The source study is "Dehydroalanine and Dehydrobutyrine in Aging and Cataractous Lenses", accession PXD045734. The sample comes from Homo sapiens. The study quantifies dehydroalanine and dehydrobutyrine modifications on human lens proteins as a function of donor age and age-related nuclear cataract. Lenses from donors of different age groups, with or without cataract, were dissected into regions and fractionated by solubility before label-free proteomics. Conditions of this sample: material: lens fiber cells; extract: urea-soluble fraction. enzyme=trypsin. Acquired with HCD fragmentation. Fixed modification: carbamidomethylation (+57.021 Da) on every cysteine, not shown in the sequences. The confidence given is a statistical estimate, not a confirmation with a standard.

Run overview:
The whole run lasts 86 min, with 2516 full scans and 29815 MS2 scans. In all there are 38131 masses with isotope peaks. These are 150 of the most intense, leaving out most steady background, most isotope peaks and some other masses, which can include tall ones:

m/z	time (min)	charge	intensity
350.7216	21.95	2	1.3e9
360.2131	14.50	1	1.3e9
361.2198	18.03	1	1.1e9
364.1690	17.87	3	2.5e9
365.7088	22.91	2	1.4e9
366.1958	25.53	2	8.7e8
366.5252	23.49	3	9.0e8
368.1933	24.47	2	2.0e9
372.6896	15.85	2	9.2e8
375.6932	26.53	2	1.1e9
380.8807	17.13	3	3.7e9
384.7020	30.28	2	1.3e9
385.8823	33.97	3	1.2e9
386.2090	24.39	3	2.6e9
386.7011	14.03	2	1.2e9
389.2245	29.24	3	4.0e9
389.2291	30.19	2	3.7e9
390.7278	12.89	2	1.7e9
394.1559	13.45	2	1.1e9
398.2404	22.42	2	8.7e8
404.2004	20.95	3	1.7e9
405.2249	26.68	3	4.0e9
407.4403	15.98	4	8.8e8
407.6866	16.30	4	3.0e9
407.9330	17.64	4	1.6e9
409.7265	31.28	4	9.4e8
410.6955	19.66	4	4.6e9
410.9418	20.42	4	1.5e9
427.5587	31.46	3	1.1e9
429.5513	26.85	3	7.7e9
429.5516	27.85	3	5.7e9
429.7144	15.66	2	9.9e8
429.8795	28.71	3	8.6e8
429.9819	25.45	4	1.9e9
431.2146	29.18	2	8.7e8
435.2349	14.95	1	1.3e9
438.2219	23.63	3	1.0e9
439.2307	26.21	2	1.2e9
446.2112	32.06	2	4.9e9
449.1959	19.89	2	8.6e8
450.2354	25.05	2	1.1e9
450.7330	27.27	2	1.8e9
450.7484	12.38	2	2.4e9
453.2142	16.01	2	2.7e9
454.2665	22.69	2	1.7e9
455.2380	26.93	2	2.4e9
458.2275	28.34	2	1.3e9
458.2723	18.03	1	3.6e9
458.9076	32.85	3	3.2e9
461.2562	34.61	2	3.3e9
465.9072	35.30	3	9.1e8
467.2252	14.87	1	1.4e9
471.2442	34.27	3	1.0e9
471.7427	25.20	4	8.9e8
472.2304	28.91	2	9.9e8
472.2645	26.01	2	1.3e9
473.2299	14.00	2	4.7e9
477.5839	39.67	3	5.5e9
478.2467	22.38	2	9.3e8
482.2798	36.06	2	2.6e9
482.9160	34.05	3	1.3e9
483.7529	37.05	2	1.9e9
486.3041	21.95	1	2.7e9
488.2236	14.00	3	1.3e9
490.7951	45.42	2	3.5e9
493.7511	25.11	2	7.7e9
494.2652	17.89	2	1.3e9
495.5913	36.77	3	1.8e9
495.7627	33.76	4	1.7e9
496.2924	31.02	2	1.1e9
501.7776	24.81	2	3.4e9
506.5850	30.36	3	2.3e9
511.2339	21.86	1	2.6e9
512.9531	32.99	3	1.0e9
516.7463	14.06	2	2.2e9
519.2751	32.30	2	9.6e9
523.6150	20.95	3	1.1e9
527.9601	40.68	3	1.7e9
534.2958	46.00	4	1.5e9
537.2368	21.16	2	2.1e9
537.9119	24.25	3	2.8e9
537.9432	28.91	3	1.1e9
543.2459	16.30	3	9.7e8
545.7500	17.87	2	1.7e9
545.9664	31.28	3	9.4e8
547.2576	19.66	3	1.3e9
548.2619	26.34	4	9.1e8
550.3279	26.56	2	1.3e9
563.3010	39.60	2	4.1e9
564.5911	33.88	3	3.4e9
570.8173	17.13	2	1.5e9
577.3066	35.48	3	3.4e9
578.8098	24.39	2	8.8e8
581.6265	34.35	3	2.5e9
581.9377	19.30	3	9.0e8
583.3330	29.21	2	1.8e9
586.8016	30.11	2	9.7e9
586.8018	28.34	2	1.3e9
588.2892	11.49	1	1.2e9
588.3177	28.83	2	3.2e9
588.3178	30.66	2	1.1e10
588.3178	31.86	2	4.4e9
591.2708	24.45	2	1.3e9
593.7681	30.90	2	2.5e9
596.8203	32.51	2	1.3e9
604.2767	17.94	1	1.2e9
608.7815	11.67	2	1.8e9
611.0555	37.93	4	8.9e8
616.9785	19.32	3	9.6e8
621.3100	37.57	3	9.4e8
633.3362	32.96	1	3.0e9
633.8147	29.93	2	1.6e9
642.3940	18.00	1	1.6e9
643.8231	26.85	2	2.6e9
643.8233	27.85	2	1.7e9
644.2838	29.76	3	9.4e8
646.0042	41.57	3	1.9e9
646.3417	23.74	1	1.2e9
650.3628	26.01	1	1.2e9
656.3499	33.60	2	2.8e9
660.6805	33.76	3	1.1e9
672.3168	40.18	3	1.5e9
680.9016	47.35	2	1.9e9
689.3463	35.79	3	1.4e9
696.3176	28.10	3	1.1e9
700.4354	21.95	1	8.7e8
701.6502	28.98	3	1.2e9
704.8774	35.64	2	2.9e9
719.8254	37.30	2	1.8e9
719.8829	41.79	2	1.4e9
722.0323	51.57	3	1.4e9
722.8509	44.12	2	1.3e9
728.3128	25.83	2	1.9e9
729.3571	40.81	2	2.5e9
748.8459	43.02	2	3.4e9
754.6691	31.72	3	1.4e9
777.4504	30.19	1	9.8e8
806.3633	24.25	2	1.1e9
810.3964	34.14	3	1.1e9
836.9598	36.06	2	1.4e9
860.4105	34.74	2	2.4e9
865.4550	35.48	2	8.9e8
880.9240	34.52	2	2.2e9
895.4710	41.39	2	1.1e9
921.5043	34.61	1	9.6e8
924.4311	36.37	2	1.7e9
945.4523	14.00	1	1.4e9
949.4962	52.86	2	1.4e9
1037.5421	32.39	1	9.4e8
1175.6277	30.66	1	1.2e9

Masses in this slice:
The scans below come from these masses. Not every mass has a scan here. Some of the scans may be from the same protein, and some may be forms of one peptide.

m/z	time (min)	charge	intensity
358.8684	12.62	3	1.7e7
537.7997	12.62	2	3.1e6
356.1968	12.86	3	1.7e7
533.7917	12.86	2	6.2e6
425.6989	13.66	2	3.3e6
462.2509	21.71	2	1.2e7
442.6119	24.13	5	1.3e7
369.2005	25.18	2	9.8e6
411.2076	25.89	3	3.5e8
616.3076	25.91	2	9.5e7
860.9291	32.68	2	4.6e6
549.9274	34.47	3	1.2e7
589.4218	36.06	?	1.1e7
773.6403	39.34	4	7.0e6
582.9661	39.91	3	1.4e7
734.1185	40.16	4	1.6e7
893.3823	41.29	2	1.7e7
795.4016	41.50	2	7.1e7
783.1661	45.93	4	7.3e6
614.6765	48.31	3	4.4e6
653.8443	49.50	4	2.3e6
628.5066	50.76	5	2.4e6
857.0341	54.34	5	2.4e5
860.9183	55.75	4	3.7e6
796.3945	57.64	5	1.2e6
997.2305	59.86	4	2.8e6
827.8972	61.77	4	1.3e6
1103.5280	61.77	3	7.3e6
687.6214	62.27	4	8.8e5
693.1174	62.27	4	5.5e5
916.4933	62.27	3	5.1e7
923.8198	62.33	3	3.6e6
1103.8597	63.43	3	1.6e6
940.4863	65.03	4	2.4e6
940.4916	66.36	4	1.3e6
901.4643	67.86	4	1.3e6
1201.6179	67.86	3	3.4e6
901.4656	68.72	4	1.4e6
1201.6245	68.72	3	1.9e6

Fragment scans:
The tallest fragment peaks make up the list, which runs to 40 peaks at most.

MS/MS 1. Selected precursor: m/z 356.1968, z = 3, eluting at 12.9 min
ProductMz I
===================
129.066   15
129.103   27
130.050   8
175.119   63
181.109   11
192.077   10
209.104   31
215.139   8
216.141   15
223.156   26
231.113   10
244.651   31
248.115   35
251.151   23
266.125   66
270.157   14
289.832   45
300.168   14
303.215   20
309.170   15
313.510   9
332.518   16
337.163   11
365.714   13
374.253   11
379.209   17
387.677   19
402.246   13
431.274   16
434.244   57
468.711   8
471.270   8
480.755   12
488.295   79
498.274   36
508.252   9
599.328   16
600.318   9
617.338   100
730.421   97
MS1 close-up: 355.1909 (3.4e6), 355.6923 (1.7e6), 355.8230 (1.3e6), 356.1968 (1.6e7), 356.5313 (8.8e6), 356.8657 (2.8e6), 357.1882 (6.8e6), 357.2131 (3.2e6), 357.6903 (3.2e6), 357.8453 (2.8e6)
What it could be:
1. AGAHLQ(deam)GGAKR (99%)
Identified fragments: 129.066 is b2+, 175.119 is y1+, 181.109 is int. AH-CO, 209.104 is int. AH, 216.141 is y4++, 223.156 is int. HL-CO, 244.651 is y5++, 251.151 is int. HL, 266.125 is int. GAH, 289.832 is y8+++, 303.215 is y2+, 309.170 is y6++, 313.510 is y9+++, 332.518 is y10+++, 337.163 is b4+, 365.714 is y7++, 374.253 is y3+, 379.209 is int. GAHL, 431.274 is y4+, 434.244 is y8++, 471.270 is y5-NH3+, 488.295 is y5+, 498.274 is y10++, 617.338 is y6+, 730.421 is y7+

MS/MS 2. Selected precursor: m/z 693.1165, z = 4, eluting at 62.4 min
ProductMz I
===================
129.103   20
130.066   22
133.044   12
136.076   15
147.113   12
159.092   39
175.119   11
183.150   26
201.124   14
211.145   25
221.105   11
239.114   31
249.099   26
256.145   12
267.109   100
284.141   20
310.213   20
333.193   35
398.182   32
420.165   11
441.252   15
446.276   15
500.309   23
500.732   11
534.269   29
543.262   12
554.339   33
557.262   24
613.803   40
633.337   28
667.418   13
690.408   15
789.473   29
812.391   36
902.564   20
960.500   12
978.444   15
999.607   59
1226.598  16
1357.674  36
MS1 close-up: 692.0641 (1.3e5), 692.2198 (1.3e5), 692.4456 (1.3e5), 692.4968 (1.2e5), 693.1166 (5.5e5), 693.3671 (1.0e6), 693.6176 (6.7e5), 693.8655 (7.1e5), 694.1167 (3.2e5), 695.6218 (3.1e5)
What it could be: unidentified

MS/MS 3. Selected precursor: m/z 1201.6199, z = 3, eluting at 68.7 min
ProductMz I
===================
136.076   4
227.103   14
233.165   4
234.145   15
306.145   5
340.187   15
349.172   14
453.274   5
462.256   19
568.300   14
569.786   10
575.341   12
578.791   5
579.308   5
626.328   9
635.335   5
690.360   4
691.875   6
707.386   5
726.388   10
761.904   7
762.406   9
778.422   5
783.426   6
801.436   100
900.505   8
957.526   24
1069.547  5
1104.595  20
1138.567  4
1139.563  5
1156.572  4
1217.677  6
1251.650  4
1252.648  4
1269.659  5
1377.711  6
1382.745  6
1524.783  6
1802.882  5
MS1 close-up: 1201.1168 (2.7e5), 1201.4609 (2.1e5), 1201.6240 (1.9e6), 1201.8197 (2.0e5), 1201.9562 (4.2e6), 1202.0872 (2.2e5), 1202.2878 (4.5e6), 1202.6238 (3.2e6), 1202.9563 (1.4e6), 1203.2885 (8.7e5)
What it could be:
1. QLSHLQASGFSLLSAFIYDFCIFGVPEILN(deam)SK (99%)
Identified fragments: 136.076 is Imm-Y, 227.103 is int. PE, 234.145 is y2+, 306.145 is int. SAF, 340.187 is int. PEI, 349.172 is y3+, 453.274 is int. PEIL, 462.256 is y4+, 568.300 is int. PEILN(deam), 569.786 is b11-H2O++, 575.341 is y5+, 578.791 is b11++, 626.328 is b12-H2O++, 635.335 is b12++, 690.360 is b6-NH3+, 691.875 is b13++, 707.386 is b6+, 726.388 is b14-H2O++, 761.904 is b15-H2O++, 762.406 is b15-H2O++ M+1, 778.422 is b7+, 783.426 is y7-H2O+, 801.436 is y7+, 900.505 is y8+, 957.526 is y9+, 1069.547 is b10+, 1104.595 is y10+, 1138.567 is b11-H2O+, 1139.563 is b11-H2O+ M+1, 1156.572 is b11+, 1217.677 is y11+, 1251.650 is b12-H2O+, 1252.648 is b12-H2O+ M+1, 1269.659 is b12+, 1377.711 is y12+, 1382.745 is b13+, 1524.783 is y13+, 1802.882 is y15+

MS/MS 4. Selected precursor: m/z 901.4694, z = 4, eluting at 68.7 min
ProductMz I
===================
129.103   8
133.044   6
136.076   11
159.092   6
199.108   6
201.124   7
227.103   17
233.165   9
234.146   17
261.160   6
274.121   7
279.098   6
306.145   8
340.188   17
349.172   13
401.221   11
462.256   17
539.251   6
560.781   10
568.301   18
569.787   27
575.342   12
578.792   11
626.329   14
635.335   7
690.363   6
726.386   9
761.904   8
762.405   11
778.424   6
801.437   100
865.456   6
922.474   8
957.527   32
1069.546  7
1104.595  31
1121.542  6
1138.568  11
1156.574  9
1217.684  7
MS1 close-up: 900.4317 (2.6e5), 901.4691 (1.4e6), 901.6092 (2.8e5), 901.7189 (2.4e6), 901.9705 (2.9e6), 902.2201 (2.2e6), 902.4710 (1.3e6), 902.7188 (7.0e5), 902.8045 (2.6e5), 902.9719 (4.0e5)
Same neutral mass as scan 3, in a different charge state and at about the same time. Recurring here: that scan's y2+, y3+, y4+, y5+, y7+, y9+, y10+ and y11+.
What it could be:
1. QLSHLQASGFSLLSAFIYDFCIFGVPEILN(deam)SK (90%)
Identified fragments: 129.103 is y1-H2O+, 133.044 is Imm-C(cam), 136.076 is Imm-Y, 199.108 is int. PE-CO, 201.124 is int. LS, 227.103 is int. PE, 233.165 is int. FI-CO, 234.146 is y2+, 261.160 is int. FI, 274.121 is int. CI, 279.098 is int. YD, 306.145 is int. SAF, 340.188 is int. PEI, 349.172 is y3+, 401.221 is y7++, 462.256 is y4+, 539.251 is int. FIYD, 568.301 is int. PEILN(deam), 569.787 is b11-H2O++, 575.342 is y5+, 578.792 is b11++, 626.329 is b12-H2O++, 635.335 is b12++, 690.363 is b6-NH3+, 726.386 is b14-H2O++, 761.904 is b15-H2O++, 762.405 is b15-NH3++, 778.424 is b7+, 801.437 is y7+, 865.456 is b8+, 922.474 is b9+, 957.527 is y9+, 1069.546 is b10+, 1104.595 is y10+, 1138.568 is b11-H2O+, 1156.574 is b11+, 1217.684 is y11+

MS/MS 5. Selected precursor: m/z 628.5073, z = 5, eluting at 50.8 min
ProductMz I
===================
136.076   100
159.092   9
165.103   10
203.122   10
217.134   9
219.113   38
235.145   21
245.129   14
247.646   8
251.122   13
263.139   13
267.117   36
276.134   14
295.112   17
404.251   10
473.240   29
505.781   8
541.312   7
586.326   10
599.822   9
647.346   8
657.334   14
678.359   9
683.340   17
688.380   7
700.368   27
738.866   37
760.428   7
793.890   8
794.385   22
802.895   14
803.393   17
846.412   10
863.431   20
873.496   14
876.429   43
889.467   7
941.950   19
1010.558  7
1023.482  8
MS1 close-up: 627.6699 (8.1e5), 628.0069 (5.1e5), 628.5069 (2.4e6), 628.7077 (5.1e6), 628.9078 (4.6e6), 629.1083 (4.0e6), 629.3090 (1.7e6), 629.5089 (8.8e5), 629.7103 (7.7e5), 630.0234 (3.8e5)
What it could be:
1. PFIDLNYMVYMFQYDSTHGKFHGTVK (90%)
Identified fragments: 136.076 is Imm-Y, 217.134 is a2+, 235.145 is int. VY-CO, 245.129 is b2+, 263.139 is int. VY, 267.117 is int. YM-CO, 276.134 is int. FQ, 295.112 is int. YM, 404.251 is y4+, 473.240 is b4+, 505.781 is y9++, 541.312 is y5+, 586.326 is b5+, 599.822 is y11++, 657.334 is y12++, 683.340 is b6-NH3+, 688.380 is y6+, 700.368 is b6+, 738.866 is y13++, 793.890 is y14-H2O++, 794.385 is y14-NH3++, 802.895 is y14++, 803.393 is y14++ M+1, 846.412 is b7-NH3+, 863.431 is b7+, 873.496 is y8+, 876.429 is y15++, 941.950 is y16++, 1010.558 is y9+, 1023.482 is y17++

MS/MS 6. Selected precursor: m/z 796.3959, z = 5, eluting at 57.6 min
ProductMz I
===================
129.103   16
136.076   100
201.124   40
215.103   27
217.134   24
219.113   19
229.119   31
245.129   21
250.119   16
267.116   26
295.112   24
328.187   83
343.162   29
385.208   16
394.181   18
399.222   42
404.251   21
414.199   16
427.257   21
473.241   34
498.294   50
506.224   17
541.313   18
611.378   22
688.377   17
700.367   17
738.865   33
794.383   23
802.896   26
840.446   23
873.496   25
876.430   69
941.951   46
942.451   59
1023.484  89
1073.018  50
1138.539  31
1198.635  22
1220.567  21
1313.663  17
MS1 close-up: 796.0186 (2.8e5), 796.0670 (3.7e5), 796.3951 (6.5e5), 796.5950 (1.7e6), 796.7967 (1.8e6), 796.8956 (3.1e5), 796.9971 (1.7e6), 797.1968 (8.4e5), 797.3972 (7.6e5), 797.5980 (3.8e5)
Relative to scan 5, the neutral mass is about 839.44 Da heavier. Shared peaks include that scan's y5+, y6+, y8+, y13++, y14++, y15++, y16++ and y17++.
What it could be:
1. VDIVAINDPFIDLNYMVYMFQYDSTHGKFHGTVK (90%)
Identified fragments: 129.103 is y1-H2O+, 136.076 is Imm-Y, 201.124 is int. TV, 215.103 is b2+, 217.134 is int. PF-CO, 229.119 is int. DI, 245.129 is int. PF, 267.116 is int. YM-CO, 295.112 is int. YM, 328.187 is b3+, 343.162 is int. IND, 394.181 is int. YMV, 399.222 is int. DIVA, 404.251 is y4+, 414.199 is int. AIND, 427.257 is b4+, 473.241 is int. DPFI, 498.294 is b5+, 506.224 is int. DLNY, 541.313 is y5+, 611.378 is b6+, 688.377 is y6+, 700.367 is int. PFIDLN, 738.865 is y13++, 794.383 is y14-NH3++, 802.896 is y14++, 840.446 is b8+, 873.496 is y8+, 876.430 is y15++, 941.951 is y16++, 942.451 is y16++ M+1, 1023.484 is y17++, 1073.018 is y18++, 1138.539 is y19++, 1198.635 is y11+, 1313.663 is y12+

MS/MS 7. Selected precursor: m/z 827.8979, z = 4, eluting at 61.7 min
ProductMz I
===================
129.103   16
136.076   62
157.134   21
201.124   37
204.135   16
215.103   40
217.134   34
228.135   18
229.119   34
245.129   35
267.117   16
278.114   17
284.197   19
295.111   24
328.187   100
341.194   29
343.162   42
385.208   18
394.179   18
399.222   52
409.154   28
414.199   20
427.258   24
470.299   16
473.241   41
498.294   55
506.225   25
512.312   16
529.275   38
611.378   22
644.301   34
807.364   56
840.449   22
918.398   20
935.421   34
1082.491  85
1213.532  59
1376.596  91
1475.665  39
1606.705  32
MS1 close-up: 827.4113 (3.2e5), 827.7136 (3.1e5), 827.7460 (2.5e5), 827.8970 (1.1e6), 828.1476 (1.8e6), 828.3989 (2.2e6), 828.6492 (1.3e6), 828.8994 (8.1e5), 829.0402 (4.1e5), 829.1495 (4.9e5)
Compared with scan 6, this peptide measures about 669.38 Da lighter. Shared peaks include scan 6's b2+, b3+, b4+, b5+, b6+ and b8+.
What it could be:
1. VDIVAINDPFIDLNYMVYMFQYDSTHGK (99%)
Identified fragments: 129.103 is y1-H2O+, 136.076 is Imm-Y, 201.124 is int. DI-CO, 204.135 is y2+, 215.103 is b2+, 217.134 is int. PF-CO, 228.135 is int. IN, 229.119 is int. DI, 245.129 is int. PF, 267.117 is int. YM-CO, 278.114 is int. NY, 284.197 is int. IVA, 295.111 is int. YM, 328.187 is b3+, 341.194 is y3+, 343.162 is int. IND, 394.179 is int. YMV, 399.222 is int. DIVA, 409.154 is int. NYM, 414.199 is int. AIND, 427.258 is b4+, 470.299 is a5+, 473.241 is int. DPFI, 498.294 is b5+, 506.225 is int. DLNY, 529.275 is y5+, 611.378 is b6+, 644.301 is y6+, 807.364 is y7+, 840.449 is b8+, 918.398 is y8-NH3+, 935.421 is y8+, 1082.491 is y9+, 1213.532 is y10+, 1376.596 is y11+, 1475.665 is y12+, 1606.705 is y13+

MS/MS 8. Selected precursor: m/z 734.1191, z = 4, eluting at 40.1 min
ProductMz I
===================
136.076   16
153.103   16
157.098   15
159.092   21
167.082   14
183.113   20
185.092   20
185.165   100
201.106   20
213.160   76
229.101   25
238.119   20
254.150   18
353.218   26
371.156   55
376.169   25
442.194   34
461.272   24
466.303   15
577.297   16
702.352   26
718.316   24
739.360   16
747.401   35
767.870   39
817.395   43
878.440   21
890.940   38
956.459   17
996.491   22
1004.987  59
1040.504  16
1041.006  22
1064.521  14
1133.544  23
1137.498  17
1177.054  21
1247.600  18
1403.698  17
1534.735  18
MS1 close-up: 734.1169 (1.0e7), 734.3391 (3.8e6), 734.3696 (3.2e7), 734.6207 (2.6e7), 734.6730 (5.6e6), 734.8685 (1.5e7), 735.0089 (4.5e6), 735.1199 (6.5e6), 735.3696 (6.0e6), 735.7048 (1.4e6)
What it could be:
1. VIISAPSADAPMFVMGVNHEKYDNSLK (99%)
Identified fragments: 136.076 is Imm-Y, 157.098 is int. GV, 167.082 is int. PS-H2O, 185.092 is int. PS, 185.165 is a2+, 201.106 is int. PM-CO, 213.160 is b2+, 229.101 is int. PM, 371.156 is int. PSAD, 376.169 is int. PMF, 442.194 is int. PSADA, 461.272 is y4+, 466.303 is b5-H2O+, 702.352 is y12++, 739.360 is y6+, 767.870 is y13++, 890.940 is y15++, 956.459 is y16++, 1004.987 is y17++, 1040.504 is y18++, 1041.006 is y18++ M+1, 1177.054 is y21++, 1247.600 is y10+, 1403.698 is y12+, 1534.735 is y13+
Probable second peptide in the scan: RGEYPDYQQWMGLSDSIR (3+), giving 577.297 is y5+, 718.316 is b6+, 747.401 is y7+, 878.440 is y8+, 1064.521 is y9+, 1137.498 is b9+

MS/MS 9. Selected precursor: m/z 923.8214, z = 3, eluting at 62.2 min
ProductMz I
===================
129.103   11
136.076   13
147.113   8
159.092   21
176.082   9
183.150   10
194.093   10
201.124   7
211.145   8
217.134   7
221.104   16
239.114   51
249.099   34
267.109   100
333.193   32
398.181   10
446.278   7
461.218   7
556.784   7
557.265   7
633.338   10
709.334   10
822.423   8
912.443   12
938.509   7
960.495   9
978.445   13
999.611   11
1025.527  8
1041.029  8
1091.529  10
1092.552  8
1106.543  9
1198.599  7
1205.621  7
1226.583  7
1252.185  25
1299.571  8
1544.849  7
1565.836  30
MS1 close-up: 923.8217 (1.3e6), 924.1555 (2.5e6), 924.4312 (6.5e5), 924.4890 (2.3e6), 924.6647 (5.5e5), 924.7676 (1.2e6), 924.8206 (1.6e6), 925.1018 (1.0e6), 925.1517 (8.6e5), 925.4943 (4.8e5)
What it could be: no reliable match

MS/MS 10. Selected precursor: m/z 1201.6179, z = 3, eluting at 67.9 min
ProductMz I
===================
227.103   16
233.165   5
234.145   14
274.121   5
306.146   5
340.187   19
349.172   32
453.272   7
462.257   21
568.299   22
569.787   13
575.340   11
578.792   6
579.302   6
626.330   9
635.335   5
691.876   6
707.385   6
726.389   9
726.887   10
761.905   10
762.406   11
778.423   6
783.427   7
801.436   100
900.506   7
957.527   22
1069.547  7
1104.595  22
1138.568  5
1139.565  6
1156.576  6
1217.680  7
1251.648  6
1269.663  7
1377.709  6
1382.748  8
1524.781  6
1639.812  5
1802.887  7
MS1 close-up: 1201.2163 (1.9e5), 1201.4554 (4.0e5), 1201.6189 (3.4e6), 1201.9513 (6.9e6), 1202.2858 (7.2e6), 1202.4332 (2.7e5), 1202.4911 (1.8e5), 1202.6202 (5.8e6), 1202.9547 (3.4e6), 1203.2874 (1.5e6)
The same precursor as scan 3. Shared peaks include that scan's y5+, y7+, y8+, y9+, y10+, y11+, y12+ and y13+.
What it could be:
1. QLSHLQASGFSLLSAFIYDFCIFGVPEILN(deam)SK (98%)
Identified fragments: 227.103 is int. PE, 234.145 is y2+, 274.121 is int. CI, 306.146 is int. SAF, 340.187 is int. PEI, 349.172 is y3+, 453.272 is int. PEIL, 462.257 is y4+, 568.299 is int. PEILN(deam), 569.787 is b11-H2O++, 575.340 is y5+, 578.792 is b11++, 626.330 is b12-H2O++, 635.335 is b12++, 691.876 is b13++, 707.385 is b6+, 726.389 is b14-H2O++, 726.887 is b14-H2O++ M+1, 761.905 is b15-H2O++, 762.406 is b15-H2O++ M+1, 778.423 is b7+, 783.427 is y7-H2O+, 801.436 is y7+, 900.506 is y8+, 957.527 is y9+, 1069.547 is b10+, 1104.595 is y10+, 1138.568 is b11-H2O+, 1139.565 is b11-H2O+ M+1, 1156.576 is b11+, 1217.680 is y11+, 1251.648 is b12-H2O+, 1269.663 is b12+, 1377.709 is y12+, 1382.748 is b13+, 1524.781 is y13+, 1639.812 is y14+

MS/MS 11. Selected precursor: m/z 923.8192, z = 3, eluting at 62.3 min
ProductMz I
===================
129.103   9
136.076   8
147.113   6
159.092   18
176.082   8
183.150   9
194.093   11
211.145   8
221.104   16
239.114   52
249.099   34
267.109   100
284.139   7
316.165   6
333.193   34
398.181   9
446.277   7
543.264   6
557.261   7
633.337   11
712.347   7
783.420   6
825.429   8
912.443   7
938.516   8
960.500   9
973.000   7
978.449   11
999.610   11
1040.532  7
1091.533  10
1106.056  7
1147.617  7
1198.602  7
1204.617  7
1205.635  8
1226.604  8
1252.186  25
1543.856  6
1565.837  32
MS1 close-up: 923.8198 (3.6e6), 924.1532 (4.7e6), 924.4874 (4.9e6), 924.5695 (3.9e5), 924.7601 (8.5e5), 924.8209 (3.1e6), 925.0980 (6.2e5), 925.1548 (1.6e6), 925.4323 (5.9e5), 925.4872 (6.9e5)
What it could be: unidentified

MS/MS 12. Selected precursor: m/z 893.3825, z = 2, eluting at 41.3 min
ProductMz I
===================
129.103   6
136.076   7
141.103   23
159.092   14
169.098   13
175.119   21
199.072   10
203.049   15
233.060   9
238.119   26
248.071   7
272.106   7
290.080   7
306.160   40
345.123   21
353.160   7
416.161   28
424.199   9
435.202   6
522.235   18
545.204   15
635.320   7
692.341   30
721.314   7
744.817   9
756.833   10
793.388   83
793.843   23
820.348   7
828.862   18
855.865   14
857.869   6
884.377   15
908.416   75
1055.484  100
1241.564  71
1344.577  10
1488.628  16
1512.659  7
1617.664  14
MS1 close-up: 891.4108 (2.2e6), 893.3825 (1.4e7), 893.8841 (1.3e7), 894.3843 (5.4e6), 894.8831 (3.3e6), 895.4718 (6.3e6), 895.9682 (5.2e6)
What it could be:
1. AVNENHKDYM(ox)FLEC (30%)
Identified fragments: 136.076 is Imm-Y, 290.080 is y2-H2O+, 793.388 is b7+, 857.869 is y13++, 884.377 is p-H2O++, 908.416 is b8+

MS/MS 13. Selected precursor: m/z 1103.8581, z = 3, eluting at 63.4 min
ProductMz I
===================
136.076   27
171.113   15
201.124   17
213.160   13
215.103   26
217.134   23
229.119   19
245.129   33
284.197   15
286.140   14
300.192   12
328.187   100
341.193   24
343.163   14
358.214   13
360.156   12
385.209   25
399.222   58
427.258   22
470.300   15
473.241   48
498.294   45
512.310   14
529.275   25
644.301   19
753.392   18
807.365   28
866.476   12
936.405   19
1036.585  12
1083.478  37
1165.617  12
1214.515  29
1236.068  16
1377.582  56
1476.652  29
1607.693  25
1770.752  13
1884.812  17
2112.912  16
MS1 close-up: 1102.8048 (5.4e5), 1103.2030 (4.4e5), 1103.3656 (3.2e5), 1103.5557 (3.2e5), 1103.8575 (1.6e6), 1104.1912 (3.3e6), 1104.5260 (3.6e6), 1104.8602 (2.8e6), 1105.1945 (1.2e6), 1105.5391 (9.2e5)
Compared with scan 7, this peptide measures about 0.99 Da heavier. Shared peaks include scan 7's b2+, b3+, b4+, b5+, y3+, y5+, y6+ and y7+. Moved by the same mass: scan 7's y8+ to 936.405, y9+ to 1083.478, y10+ to 1214.515, y11+ to 1377.582, y12+ to 1476.652.
What it could be:
1. VDIVAINDPFIDLNYMVYMFQ(deam)YDSTHGK (99%)
Identified fragments: 136.076 is Imm-Y, 171.113 is int. VA, 201.124 is int. DI-CO, 213.160 is int. IV, 215.103 is b2+, 217.134 is int. PF-CO, 229.119 is int. DI, 245.129 is int. PF, 284.197 is int. IVA, 300.192 is a3+, 328.187 is b3+, 341.193 is y3+, 343.163 is int. IND, 358.214 is int. PFI, 360.156 is int. DPF, 399.222 is int. DIVA, 427.258 is b4+, 470.300 is a5+, 473.241 is int. DPFI, 498.294 is b5+, 529.275 is y5+, 644.301 is y6+, 807.365 is y7+, 936.405 is y8+, 1083.478 is y9+, 1214.515 is y10+, 1377.582 is y11+, 1476.652 is y12+, 1607.693 is y13+, 1770.752 is y14+, 1884.812 is y15+, 2112.912 is y17+

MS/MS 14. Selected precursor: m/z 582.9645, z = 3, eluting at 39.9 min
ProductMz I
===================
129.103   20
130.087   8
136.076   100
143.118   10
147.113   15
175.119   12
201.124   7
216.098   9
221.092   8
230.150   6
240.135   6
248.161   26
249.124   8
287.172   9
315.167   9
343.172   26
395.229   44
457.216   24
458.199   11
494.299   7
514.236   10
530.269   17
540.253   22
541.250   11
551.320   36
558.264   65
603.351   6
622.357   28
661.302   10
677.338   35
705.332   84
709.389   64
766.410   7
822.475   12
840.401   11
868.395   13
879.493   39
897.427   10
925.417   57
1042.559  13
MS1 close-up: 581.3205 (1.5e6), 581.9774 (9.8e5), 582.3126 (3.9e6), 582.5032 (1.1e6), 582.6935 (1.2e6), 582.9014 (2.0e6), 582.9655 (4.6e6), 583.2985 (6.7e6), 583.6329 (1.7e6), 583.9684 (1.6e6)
What it could be:
1. RAN(deam)NTFYGLSAGVFTK (90%)
2. RANN(deam)TFYGLSAGVFTK (5%)
Identified fragments, assuming the first: 129.103 is y1-H2O+, 130.087 is y1-NH3+, 136.076 is Imm-Y, 147.113 is y1+, 201.124 is int. LS, 216.098 is int. NT, 221.092 is int. YG, 230.150 is y2-H2O+, 248.161 is y2+, 249.124 is int. TF, 315.167 is int. SAGV, 343.172 is b3+, 395.229 is y3+, 457.216 is b4+, 494.299 is y4+, 530.269 is a5+, 540.253 is b5-H2O+, 551.320 is y5+, 558.264 is b5+, 622.357 is y6+, 677.338 is a6+, 705.332 is b6+, 709.389 is y7+, 822.475 is y8+, 840.401 is a7+, 868.395 is b7+, 879.493 is y9+, 897.427 is a8+, 925.417 is b8+, 1042.559 is y10+

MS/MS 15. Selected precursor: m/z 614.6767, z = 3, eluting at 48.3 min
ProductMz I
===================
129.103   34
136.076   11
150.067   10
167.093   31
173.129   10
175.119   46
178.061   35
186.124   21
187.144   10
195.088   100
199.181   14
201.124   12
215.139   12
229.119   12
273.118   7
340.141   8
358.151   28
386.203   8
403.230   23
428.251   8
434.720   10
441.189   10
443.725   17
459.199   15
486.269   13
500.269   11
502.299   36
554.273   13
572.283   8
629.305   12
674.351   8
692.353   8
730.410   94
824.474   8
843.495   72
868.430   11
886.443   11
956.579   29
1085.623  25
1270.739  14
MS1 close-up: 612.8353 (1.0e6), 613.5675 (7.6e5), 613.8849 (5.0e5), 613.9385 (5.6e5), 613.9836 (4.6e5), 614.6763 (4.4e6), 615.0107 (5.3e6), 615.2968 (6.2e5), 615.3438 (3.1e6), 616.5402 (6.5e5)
What it could be:
1. GHYTIGKEIIDLVLDR (99%)
Identified fragments: 136.076 is Imm-Y, 167.093 is a2+, 175.119 is y1+, 186.124 is int. GK, 187.144 is int. TI-CO, 195.088 is b2+, 201.124 is int. ID-CO, 215.139 is int. TI, 229.119 is int. ID, 273.118 is y2-NH3+, 340.141 is b3-H2O+, 358.151 is b3+, 386.203 is y3-NH3+, 403.230 is y3+, 428.251 is int. IGKE, 434.720 is b8-H2O++, 441.189 is b4-H2O+, 443.725 is b8++, 459.199 is b4+, 500.269 is b9++, 502.299 is y4+, 554.273 is b5-H2O+, 572.283 is b5+, 629.305 is b6+, 730.410 is y6+, 824.474 is y14++, 843.495 is y7+, 868.430 is b8-H2O+, 886.443 is b8+, 956.579 is y8+, 1085.623 is y9+, 1270.739 is y11+

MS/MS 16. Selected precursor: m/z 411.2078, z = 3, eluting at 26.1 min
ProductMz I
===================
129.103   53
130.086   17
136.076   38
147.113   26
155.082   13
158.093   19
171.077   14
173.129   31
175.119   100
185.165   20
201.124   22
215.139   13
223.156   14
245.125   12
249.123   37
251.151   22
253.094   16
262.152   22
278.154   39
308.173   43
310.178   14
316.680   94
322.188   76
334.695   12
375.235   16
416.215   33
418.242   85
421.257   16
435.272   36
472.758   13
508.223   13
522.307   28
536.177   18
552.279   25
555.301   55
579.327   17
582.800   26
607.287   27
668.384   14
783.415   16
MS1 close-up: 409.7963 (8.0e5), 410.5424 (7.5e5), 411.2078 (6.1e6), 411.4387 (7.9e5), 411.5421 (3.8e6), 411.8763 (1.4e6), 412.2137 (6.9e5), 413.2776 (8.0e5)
What it could be:
1. FEATDLHGVSR (99%)
Identified fragments: 158.093 is y1-NH3+, 175.119 is y1+, 245.125 is y2-NH3+, 249.123 is a2+, 262.152 is y2+, 278.154 is y5++, 308.173 is int. LHG, 334.695 is y6++, 418.242 is y4+, 555.301 is y5+, 668.384 is y6+, 783.415 is y7+

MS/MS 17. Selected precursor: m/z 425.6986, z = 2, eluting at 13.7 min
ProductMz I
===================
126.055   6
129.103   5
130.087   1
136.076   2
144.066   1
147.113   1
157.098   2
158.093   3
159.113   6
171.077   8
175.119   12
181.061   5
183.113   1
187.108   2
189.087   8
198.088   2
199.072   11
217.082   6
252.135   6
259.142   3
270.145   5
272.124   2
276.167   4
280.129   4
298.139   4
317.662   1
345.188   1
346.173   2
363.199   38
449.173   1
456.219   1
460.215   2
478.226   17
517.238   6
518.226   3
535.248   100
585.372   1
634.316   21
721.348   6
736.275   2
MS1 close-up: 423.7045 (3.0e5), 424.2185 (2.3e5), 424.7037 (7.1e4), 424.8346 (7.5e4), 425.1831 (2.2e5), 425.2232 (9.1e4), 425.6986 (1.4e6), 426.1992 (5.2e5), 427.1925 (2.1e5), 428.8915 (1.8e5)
What it could be:
1. ESVGN(deam)STR (99%)
Identified fragments: 129.103 is int. VG-CO, 157.098 is int. VG, 158.093 is y1-NH3+, 159.113 is int. SV-CO, 175.119 is y1+, 187.108 is int. SV, 189.087 is a2+, 199.072 is b2-H2O+, 217.082 is b2+, 259.142 is y2-NH3+, 272.124 is int. VGN(deam), 276.167 is y2+, 298.139 is b3-H2O+, 317.662 is y6++, 345.188 is y3-H2O+, 346.173 is y3-NH3+, 363.199 is y3+, 460.215 is y4-H2O+, 478.226 is y4+, 517.238 is y5-H2O+, 518.226 is y5-NH3+, 535.248 is y5+, 634.316 is y6+, 721.348 is y7+

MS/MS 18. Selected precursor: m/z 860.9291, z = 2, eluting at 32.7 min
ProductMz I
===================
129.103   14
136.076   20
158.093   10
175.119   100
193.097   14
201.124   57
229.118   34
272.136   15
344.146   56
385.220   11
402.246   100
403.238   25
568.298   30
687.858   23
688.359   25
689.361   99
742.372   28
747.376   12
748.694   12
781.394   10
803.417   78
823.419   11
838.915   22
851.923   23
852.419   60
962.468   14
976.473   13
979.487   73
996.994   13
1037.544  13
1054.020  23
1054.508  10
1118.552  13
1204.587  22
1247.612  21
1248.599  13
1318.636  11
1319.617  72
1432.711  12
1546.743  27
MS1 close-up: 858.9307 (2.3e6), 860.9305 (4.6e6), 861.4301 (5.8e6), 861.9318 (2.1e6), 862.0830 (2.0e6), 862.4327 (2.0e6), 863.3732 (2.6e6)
What it could be:
1. N(deam)LDIERPTYTN(deam)LNR (99%)
Identified fragments: 136.076 is Imm-Y, 158.093 is y1-NH3+, 175.119 is y1+, 201.124 is a2+, 229.118 is b2+, 272.136 is y2-NH3+, 344.146 is b3+, 385.220 is y3-NH3+, 402.246 is y3+, 568.298 is y9++, 689.361 is y11++, 742.372 is b6+, 803.417 is y13++, 851.923 is p-H2O++, 852.419 is p-NH3++, 962.468 is y8-NH3+, 979.487 is y8+, 1118.552 is y9-NH3+, 1204.587 is b10+, 1247.612 is y10-NH3+, 1319.617 is b11+, 1432.711 is b12+, 1546.743 is b13+

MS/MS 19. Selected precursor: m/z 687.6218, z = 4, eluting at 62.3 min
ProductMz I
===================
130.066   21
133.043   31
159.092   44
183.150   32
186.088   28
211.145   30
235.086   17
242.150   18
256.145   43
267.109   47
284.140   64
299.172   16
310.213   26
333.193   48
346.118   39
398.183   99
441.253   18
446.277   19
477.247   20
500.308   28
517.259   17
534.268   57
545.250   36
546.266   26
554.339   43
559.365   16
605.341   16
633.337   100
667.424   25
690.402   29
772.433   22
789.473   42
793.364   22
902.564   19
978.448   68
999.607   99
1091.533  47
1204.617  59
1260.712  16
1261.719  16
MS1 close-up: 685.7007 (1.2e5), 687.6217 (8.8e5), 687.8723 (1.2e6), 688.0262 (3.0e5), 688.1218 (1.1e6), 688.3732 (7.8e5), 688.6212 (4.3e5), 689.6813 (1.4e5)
What it could be:
1. HEPIGVCGQIIPWNFPLVMLIWK (99%)
Identified fragments: 133.043 is Imm-C(cam), 159.092 is Imm-W, 183.150 is int. PI-CO, 186.088 is int. GQ, 211.145 is int. PI, 242.150 is int. QI, 256.145 is int. PW-CO, 267.109 is b2+, 284.140 is int. PW, 299.172 is int. GQI, 310.213 is int. PLV, 333.193 is y2+, 346.118 is int. CGQ, 398.183 is int. PWN, 441.253 is int. PLVM, 446.277 is y3+, 477.247 is b4+, 500.308 is y8++, 534.268 is b5+, 545.250 is int. PWNF, 546.266 is b10++, 554.339 is int. PLVML, 559.365 is y4+, 605.341 is a6+, 633.337 is b6+, 667.424 is int. PLVMLI, 690.402 is y5+, 772.433 is y12++, 789.473 is y6+, 793.364 is b7+, 978.448 is b9+, 999.607 is y8+, 1091.533 is b10+, 1204.617 is b11+, 1260.712 is y10+, 1261.719 is y10+ M+1

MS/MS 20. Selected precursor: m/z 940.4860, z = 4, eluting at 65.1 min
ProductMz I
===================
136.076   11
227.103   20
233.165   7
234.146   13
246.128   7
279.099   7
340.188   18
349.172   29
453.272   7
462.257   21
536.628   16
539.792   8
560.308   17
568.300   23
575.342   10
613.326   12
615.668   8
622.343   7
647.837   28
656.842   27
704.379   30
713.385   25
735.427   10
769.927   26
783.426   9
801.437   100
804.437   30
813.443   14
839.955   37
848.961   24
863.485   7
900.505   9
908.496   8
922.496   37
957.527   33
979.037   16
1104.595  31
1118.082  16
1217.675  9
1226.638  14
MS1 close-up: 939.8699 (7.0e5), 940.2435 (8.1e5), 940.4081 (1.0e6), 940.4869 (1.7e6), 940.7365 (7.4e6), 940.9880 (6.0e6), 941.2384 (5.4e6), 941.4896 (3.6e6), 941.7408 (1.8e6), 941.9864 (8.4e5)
Against scan 4, the neutral mass is about 156.07 Da heavier. Recurring here: scan 4's y2+, y3+, y4+, y5+, y7+, y9+, y10+ and y11+. Moved by the same mass, divided by the ion's charge: that scan's b12++ to 713.385 (b13++ here).
What it could be:
1. RQLSHLQASGFSLLSAFIYDFCIFGVPEILN(deam)SK (99%)
Identified fragments: 136.076 is Imm-Y, 227.103 is int. PE, 234.146 is y2+, 279.099 is int. YD, 340.188 is int. PEI, 349.172 is y3+, 453.272 is int. PEIL, 462.257 is y4+, 539.792 is b10++, 568.300 is int. PEILN(deam), 575.342 is y5+, 613.326 is b11++, 622.343 is b5+, 647.837 is b12-H2O++, 656.842 is b12++, 704.379 is y6+, 713.385 is b13++, 735.427 is b6+, 769.927 is b14++, 783.426 is y7-H2O+, 801.437 is y7+, 804.437 is b15-H2O++, 813.443 is b15++, 839.955 is b16-H2O++, 848.961 is b16++, 863.485 is b7+, 900.505 is y8+, 922.496 is b17++, 957.527 is y9+, 979.037 is b18++, 1104.595 is y10+, 1118.082 is b20++, 1217.675 is y11+

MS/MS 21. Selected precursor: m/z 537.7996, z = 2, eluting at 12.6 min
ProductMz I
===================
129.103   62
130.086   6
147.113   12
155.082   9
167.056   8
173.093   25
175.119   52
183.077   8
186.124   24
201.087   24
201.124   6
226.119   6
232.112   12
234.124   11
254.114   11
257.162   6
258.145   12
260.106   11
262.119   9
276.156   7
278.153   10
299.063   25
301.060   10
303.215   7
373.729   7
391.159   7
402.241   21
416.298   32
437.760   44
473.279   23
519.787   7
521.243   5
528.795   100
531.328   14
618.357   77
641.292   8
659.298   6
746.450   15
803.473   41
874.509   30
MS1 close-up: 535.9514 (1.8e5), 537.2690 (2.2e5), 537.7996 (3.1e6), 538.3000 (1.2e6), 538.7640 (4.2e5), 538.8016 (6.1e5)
What it could be:
1. EAAGKSN(deam)LKR (99%)
Identified fragments: 173.093 is a2+, 175.119 is y1+, 183.077 is b2-H2O+, 186.124 is int. GK, 201.087 is b2+, 254.114 is b3-H2O+, 257.162 is int. AGK, 303.215 is y2+, 373.729 is y6++, 402.241 is y7++, 416.298 is y3+, 437.760 is y8++, 473.279 is y9++, 528.795 is p-H2O++, 531.328 is y4+, 618.357 is y5+, 641.292 is b7-H2O+, 659.298 is b7+, 746.450 is y6+, 803.473 is y7+, 874.509 is y8+

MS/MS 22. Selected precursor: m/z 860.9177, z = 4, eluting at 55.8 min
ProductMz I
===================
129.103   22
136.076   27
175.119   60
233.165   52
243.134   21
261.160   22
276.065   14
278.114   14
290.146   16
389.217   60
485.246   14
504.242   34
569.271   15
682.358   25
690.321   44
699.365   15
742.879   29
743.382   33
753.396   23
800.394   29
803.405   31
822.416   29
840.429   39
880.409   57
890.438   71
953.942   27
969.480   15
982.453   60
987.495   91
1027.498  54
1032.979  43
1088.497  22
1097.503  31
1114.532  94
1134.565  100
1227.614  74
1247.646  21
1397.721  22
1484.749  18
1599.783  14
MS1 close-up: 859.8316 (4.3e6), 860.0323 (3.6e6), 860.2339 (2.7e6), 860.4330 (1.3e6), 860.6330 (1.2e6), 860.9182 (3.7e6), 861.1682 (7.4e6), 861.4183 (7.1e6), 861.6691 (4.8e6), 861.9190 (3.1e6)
What it could be:
1. KYNYIASFFIETGFCDSGILSHSLWDVDR (90%)
Identified fragments: 136.076 is Imm-Y, 175.119 is y1+, 233.165 is int. FI-CO, 243.134 is int. IE, 261.160 is int. FI, 276.065 is int. CD, 278.114 is int. YN, 290.146 is y2+, 389.217 is y3+, 485.246 is b8-H2O++, 504.242 is y4+, 569.271 is b4+, 682.358 is b5+, 690.321 is y5+, 699.365 is y12++, 742.879 is y13++, 743.382 is y13++ M+1, 753.396 is b6+, 800.394 is y14++, 803.405 is y6+, 822.416 is b7-H2O+, 840.429 is b7+, 880.409 is y15++, 890.438 is y7+, 953.942 is y16++, 969.480 is b8-H2O+, 982.453 is y17++, 987.495 is b8+, 1027.498 is y8+, 1032.979 is y18++, 1088.497 is y19-H2O++, 1097.503 is y19++, 1114.532 is y9+, 1134.565 is b9+, 1227.614 is y10+, 1247.646 is b10+, 1397.721 is y12+, 1484.749 is y13+, 1599.783 is y14+

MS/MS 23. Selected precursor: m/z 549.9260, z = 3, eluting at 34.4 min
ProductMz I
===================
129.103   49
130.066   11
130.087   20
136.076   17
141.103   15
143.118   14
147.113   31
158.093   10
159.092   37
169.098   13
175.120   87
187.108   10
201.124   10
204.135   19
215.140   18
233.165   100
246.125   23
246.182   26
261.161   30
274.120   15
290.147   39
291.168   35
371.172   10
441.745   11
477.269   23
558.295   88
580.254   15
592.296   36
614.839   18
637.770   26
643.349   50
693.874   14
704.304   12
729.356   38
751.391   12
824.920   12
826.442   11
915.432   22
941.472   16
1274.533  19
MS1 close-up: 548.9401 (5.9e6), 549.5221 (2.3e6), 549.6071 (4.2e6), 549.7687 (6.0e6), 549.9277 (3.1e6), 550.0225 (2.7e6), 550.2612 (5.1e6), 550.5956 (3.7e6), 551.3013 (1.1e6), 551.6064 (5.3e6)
What it could be:
1. IFIN(deam)N(deam)EWHDSVSGK (99%)
Identified fragments: 129.103 is y1-H2O+, 130.087 is y1-NH3+, 147.113 is y1+, 159.092 is Imm-W, 187.108 is y2-NH3+, 204.135 is y2+, 233.165 is a2+, 261.161 is b2+, 291.168 is y3+, 477.269 is y5+, 580.254 is y10++, 592.296 is y6+, 637.770 is y11++, 729.356 is y7+, 915.432 is y8+, 1274.533 is y11+

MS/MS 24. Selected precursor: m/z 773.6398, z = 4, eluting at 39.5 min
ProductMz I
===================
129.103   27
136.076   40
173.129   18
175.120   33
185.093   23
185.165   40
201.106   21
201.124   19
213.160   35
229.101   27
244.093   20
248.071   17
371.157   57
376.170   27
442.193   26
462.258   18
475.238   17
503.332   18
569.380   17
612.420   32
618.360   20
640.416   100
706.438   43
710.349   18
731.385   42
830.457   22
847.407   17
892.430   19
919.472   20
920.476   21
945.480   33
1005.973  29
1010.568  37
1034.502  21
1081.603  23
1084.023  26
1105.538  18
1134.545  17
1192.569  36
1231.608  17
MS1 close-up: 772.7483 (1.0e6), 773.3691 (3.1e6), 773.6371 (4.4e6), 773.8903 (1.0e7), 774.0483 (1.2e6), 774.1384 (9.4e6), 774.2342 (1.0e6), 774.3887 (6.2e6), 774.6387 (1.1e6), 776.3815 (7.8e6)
What it could be:
1. RVIISAPSADAPMFVMGVN(deam)HEKYDN(deam)SLK (35%)
2. RVIISAPSADAPMFVMGVNHEKYDN(deam)SLK isolated at M+1 (20%)
Identified fragments, assuming the first: 129.103 is y1-H2O+, 136.076 is Imm-Y, 371.157 is int. PSAD, 376.170 is int. PMF, 442.193 is int. PSADA, 462.258 is y4+, 475.238 is int. PMFV, 569.380 is b5+, 612.420 is a6+, 640.416 is b6+, 1005.973 is y17++, 1010.568 is b10+, 1081.603 is b11+, 1134.545 is y9+

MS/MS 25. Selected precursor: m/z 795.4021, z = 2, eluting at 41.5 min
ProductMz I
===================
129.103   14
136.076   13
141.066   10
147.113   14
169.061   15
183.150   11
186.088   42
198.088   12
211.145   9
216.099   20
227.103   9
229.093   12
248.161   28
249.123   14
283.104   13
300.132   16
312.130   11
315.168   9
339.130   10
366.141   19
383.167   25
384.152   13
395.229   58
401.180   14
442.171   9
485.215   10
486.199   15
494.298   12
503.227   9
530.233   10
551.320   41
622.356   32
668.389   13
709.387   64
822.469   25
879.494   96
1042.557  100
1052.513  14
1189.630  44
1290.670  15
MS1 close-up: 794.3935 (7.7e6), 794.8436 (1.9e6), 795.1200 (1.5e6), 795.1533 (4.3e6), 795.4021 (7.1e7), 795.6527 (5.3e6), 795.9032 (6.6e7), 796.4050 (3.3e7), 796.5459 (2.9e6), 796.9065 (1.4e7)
Against scan 14, this peptide measures about 157.08 Da lighter. The peaks in common include scan 14's y3+, y4+, y5+, y6+, y7+, y8+, y9+ and y10+. Shifted by that mass: scan 14's b3+ to 186.088 (b2+ here), b4+ to 300.132 (b3+ here), b5+ to 401.180 (b4+ here).
What it could be:
1. ANNTFYGLSAGVFTK (99%)
Identified fragments: 129.103 is y1-H2O+, 136.076 is Imm-Y, 147.113 is y1+, 169.061 is b2-NH3+, 186.088 is b2+, 198.088 is int. NT-H2O, 216.099 is int. NT, 229.093 is int. NN, 248.161 is y2+, 249.123 is int. TF, 283.104 is b3-NH3+, 300.132 is b3+, 315.168 is int. SAGV, 383.167 is b4-H2O+, 384.152 is b4-NH3+, 395.229 is y3+, 401.180 is b4+, 494.298 is y4+, 530.233 is b5-H2O+, 551.320 is y5+, 622.356 is y6+, 709.387 is y7+, 822.469 is y8+, 879.494 is y9+, 1042.557 is y10+, 1189.630 is y11+, 1290.670 is y12+

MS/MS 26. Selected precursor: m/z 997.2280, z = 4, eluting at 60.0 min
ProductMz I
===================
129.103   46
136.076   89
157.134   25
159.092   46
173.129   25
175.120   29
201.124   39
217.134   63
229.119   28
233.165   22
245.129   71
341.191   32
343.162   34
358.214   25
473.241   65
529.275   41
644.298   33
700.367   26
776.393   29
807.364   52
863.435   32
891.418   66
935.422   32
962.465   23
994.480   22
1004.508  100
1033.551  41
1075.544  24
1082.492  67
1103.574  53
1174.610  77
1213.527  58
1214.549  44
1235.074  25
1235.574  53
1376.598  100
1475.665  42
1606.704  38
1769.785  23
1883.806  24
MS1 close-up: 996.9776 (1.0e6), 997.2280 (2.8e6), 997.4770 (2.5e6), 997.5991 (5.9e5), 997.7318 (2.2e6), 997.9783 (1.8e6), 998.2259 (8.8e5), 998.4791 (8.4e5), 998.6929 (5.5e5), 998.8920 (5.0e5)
What it could be:
1. AAFN(deam)SGKVDIVAINDPFIDLNYMVYMFQYDSTHGK isolated at M+1 (85%)
Identified fragments: 129.103 is y1-H2O+, 136.076 is Imm-Y, 201.124 is int. DI-CO, 217.134 is int. PF-CO, 229.119 is int. DI, 245.129 is int. PF, 341.191 is y3+, 343.162 is int. IND, 358.214 is int. PFI, 473.241 is int. DPFI, 529.275 is y5+, 644.298 is y6+, 700.367 is int. PFIDLN, 776.393 is b8+, 807.364 is y7+, 891.418 is b9+, 935.422 is y8+, 994.480 is y25+++, 1004.508 is b10+, 1082.492 is y9+, 1103.574 is b11+, 1174.610 is b12+, 1213.527 is y10+, 1235.074 is y20++, 1235.574 is y20++ M+1, 1376.598 is y11+, 1475.665 is y12+, 1606.704 is y13+, 1769.785 is y14+, 1883.806 is y15+

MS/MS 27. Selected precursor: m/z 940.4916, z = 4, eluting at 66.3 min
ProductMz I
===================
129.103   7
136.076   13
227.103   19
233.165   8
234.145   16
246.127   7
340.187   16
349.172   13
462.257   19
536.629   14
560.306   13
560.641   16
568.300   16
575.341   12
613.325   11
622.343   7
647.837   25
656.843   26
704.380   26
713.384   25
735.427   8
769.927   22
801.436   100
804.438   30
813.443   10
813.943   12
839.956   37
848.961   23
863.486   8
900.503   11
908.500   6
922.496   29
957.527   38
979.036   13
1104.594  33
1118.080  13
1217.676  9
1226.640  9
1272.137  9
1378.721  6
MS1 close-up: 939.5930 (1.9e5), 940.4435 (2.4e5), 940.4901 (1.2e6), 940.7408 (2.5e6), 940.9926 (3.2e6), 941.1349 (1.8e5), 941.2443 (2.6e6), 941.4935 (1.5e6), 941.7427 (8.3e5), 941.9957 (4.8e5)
Same precursor as scan 20. Recurring here: scan 20's y4+, y5+, y6+, y7+, y8+, y9+, y10+ and y11+.
What it could be:
1. RQLSHLQASGFSLLSAFIYDFCIFGVPEILN(deam)SK (99%)
Identified fragments: 129.103 is y1-H2O+, 136.076 is Imm-Y, 227.103 is int. PE, 234.145 is y2+, 340.187 is int. PEI, 349.172 is y3+, 462.257 is y4+, 568.300 is int. PEILN(deam), 575.341 is y5+, 613.325 is b11++, 622.343 is b5+, 647.837 is b12-H2O++, 656.843 is b12++, 704.380 is y6+, 713.384 is b13++, 735.427 is b6+, 769.927 is b14++, 801.436 is y7+, 804.438 is b15-H2O++, 813.443 is b15++, 813.943 is b15++ M+1, 839.956 is b16-H2O++, 848.961 is b16++, 863.486 is b7+, 900.503 is y8+, 922.496 is b17++, 957.527 is y9+, 979.036 is b18++, 1104.594 is y10+, 1118.080 is b20++, 1217.676 is y11+

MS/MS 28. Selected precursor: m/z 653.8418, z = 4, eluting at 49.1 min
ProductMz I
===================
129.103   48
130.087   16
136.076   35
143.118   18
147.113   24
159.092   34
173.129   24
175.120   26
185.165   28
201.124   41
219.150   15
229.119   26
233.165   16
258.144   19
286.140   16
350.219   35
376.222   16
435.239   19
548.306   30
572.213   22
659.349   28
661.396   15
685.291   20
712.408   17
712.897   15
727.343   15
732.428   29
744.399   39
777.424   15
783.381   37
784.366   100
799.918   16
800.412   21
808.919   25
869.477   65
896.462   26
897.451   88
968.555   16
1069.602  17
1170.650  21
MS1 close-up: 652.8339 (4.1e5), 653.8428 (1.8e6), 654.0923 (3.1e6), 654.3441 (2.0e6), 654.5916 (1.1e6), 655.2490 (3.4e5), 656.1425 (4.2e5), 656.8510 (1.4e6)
What it could be:
1. VIHDN(deam)FGIVEGLM(ox)TTVHAITATQK (90%)
Identified fragments: 129.103 is y1-H2O+, 130.087 is y1-NH3+, 147.113 is y1+, 173.129 is int. TV-CO, 185.165 is a2+, 201.124 is int. TV, 229.119 is int. VE, 258.144 is y2-NH3+, 286.140 is int. VEG, 350.219 is b3+, 376.222 is y3+, 548.306 is y5+, 659.349 is y12++, 661.396 is y6+, 727.343 is b6+, 732.428 is y7+, 744.399 is y14++, 784.366 is b7+, 799.918 is y15-H2O++, 800.412 is y15-NH3++, 808.919 is y15++, 897.451 is b8+, 968.555 is y9+, 1069.602 is y10+, 1170.650 is y11+

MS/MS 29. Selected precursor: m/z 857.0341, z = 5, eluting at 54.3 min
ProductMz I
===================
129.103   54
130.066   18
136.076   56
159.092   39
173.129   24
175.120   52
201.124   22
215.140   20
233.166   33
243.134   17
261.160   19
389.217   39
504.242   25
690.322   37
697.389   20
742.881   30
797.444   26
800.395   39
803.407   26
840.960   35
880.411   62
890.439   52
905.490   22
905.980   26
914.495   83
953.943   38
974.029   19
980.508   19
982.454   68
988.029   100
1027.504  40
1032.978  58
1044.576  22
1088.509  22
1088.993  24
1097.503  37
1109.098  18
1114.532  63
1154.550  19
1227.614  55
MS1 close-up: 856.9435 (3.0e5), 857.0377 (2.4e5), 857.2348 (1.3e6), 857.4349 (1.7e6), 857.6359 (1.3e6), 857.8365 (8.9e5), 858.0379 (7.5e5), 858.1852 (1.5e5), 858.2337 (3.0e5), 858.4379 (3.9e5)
Against scan 22, the neutral mass is about 840.49 Da heavier. Recurring here: scan 22's y10+, y13++, y14++, y15++, y16++, y17++, y18++ and y19++.
What it could be:
1. TGVKEVARKYNYIASFFIETGFCDSGILSHSLWDVDR (90%)
Identified fragments: 136.076 is Imm-Y, 159.092 is Imm-W, 173.129 is int. LS-CO, 175.120 is y1+, 201.124 is int. LS, 215.140 is int. IE-CO, 233.166 is int. FI-CO, 243.134 is int. IE, 261.160 is int. FI, 389.217 is y3+, 504.242 is y4+, 690.322 is y5+, 742.881 is y13++, 797.444 is b14++, 800.395 is y14++, 803.407 is y6+, 840.960 is b15++, 880.411 is y15++, 890.439 is y7+, 905.490 is b16-H2O++, 905.980 is b16-NH3++, 914.495 is b16++, 953.943 is y16++, 982.454 is y17++, 988.029 is b17++, 1027.504 is y8+, 1032.978 is y18++, 1044.576 is b18++, 1088.993 is y19-NH3++, 1097.503 is y19++, 1109.098 is b19++, 1114.532 is y9+, 1227.614 is y10+

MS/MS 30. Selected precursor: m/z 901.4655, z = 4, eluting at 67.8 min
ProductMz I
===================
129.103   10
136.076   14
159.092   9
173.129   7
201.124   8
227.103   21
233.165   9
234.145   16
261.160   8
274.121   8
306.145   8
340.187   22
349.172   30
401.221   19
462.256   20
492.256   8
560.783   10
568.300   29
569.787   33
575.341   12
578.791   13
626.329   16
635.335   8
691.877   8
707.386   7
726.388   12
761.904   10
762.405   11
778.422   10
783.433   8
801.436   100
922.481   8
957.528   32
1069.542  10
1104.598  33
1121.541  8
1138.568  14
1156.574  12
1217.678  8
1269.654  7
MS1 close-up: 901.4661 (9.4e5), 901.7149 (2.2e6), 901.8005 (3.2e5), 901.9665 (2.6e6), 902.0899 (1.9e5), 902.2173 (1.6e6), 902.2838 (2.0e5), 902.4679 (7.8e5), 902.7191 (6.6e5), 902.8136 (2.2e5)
Same neutral mass as scan 10, in a different charge state and at about the same time. Recurring here: that scan's y2+, y3+, y4+, y5+, y7+, y9+, y10+ and y11+.
What it could be:
1. QLSHLQASGFSLLSAFIYDFCIFGVPEILN(deam)SK (90%)
Identified fragments: 129.103 is y1-H2O+, 136.076 is Imm-Y, 173.129 is int. LS-CO, 201.124 is int. LS, 227.103 is int. PE, 233.165 is int. FI-CO, 234.145 is y2+, 261.160 is int. FI, 274.121 is int. CI, 306.145 is int. SAF, 340.187 is int. PEI, 349.172 is y3+, 401.221 is y7++, 462.256 is y4+, 568.300 is int. PEILN(deam), 569.787 is b11-H2O++, 575.341 is y5+, 578.791 is b11++, 626.329 is b12-H2O++, 635.335 is b12++, 691.877 is b13++, 707.386 is b6+, 726.388 is b14-H2O++, 761.904 is b15-H2O++, 762.405 is b15-NH3++, 778.422 is b7+, 783.433 is y7-H2O+, 801.436 is y7+, 922.481 is b9+, 957.528 is y9+, 1069.542 is b10+, 1104.598 is y10+, 1138.568 is b11-H2O+, 1156.574 is b11+, 1217.678 is y11+, 1269.654 is b12+

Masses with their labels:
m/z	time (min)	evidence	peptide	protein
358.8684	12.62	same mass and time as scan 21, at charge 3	EAAGKSN(deam)LKR	ALDH1A1
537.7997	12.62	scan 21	EAAGKSN(deam)LKR	ALDH1A1
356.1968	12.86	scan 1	AGAHLQ(deam)GGAKR	GAPDH
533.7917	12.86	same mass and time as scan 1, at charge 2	AGAHLQ(deam)GGAKR	GAPDH
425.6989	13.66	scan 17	ESVGN(deam)STR	PTPA
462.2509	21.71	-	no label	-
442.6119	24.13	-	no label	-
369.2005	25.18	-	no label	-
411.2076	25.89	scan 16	FEATDLHGVSR	LGSN
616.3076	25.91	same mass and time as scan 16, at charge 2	FEATDLHGVSR	LGSN
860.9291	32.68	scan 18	N(deam)LDIERPTYTN(deam)LNR	TUBA1A (or a close relative)
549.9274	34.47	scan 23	IFIN(deam)N(deam)EWHDSVSGK	ALDH1A1
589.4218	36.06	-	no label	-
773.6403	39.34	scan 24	RVIISAPSADAPMFVMGVN(deam)HEKYDN(deam)SLK (only a guess)	GAPDH, if the peptide is right
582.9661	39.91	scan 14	RAN(deam)NTFYGLSAGVFTK (site uncertain)	ALDH1A1
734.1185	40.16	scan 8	VIISAPSADAPMFVMGVNHEKYDNSLK	GAPDH
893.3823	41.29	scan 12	AVNENHKDYM(ox)FLEC (only a guess)	PTPA, if the peptide is right
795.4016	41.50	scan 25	ANNTFYGLSAGVFTK	ALDH1A1
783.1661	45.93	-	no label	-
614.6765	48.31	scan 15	GHYTIGKEIIDLVLDR	TUBA1A (or a close relative)
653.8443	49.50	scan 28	VIHDN(deam)FGIVEGLM(ox)TTVHAITATQK	GAPDH
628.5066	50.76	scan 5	PFIDLNYMVYMFQYDSTHGKFHGTVK	GAPDH
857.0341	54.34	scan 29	TGVKEVARKYNYIASFFIETGFCDSGILSHSLWDVDR	LGSN
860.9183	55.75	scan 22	KYNYIASFFIETGFCDSGILSHSLWDVDR	LGSN
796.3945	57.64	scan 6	VDIVAINDPFIDLNYMVYMFQYDSTHGKFHGTVK	GAPDH
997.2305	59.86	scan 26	AAFN(deam)SGKVDIVAINDPFIDLNYMVYMFQYDSTHGK isolated at M+1	GAPDH
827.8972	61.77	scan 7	VDIVAINDPFIDLNYMVYMFQYDSTHGK	GAPDH
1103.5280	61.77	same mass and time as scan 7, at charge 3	VDIVAINDPFIDLNYMVYMFQYDSTHGK	GAPDH
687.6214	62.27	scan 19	HEPIGVCGQIIPWNFPLVMLIWK	ALDH1A1
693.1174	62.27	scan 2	no label	-
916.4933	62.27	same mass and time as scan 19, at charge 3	HEPIGVCGQIIPWNFPLVMLIWK	ALDH1A1
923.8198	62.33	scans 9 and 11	no label	-
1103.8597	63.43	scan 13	VDIVAINDPFIDLNYMVYMFQ(deam)YDSTHGK	GAPDH
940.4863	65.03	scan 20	RQLSHLQASGFSLLSAFIYDFCIFGVPEILN(deam)SK	LGSN
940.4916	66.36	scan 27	RQLSHLQASGFSLLSAFIYDFCIFGVPEILN(deam)SK	LGSN
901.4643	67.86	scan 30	QLSHLQASGFSLLSAFIYDFCIFGVPEILN(deam)SK	LGSN
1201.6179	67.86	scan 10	QLSHLQASGFSLLSAFIYDFCIFGVPEILN(deam)SK	LGSN
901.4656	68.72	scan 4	QLSHLQASGFSLLSAFIYDFCIFGVPEILN(deam)SK	LGSN
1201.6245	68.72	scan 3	QLSHLQASGFSLLSAFIYDFCIFGVPEILN(deam)SK	LGSN

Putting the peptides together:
- Scans 1, 5, 6, 7, 8, 13, 26 and 28: 7 peptides of Glyceraldehyde-3-phosphate dehydrogenase (GAPDH, P04406). These scans cover residues 21-61, 108-145 and 163-186 of its 335 residues. Scan 24 may belong here too.
- Scans 3, 4, 10, 16, 20, 22, 27, 29 and 30: 5 peptides of Lengsin (LGSN, Q5TDP6). These scans cover residues 90-100, 190-222 and 287-323 of its 509 residues.
- Scans 14, 19, 21, 23 and 25: 5 peptides of Aldehyde dehydrogenase 1A1 (ALDH1A1, P00352). These scans cover residues 23-36, 157-179, 256-265 and 420-435 of its 501 residues.
- Scans 15 and 18: 2 peptides of Tubulin alpha-1A chain (TUBA1A, Q71U36). These scans cover residues 106-121 and 216-229 of its 451 residues. Each could also come from a close relative.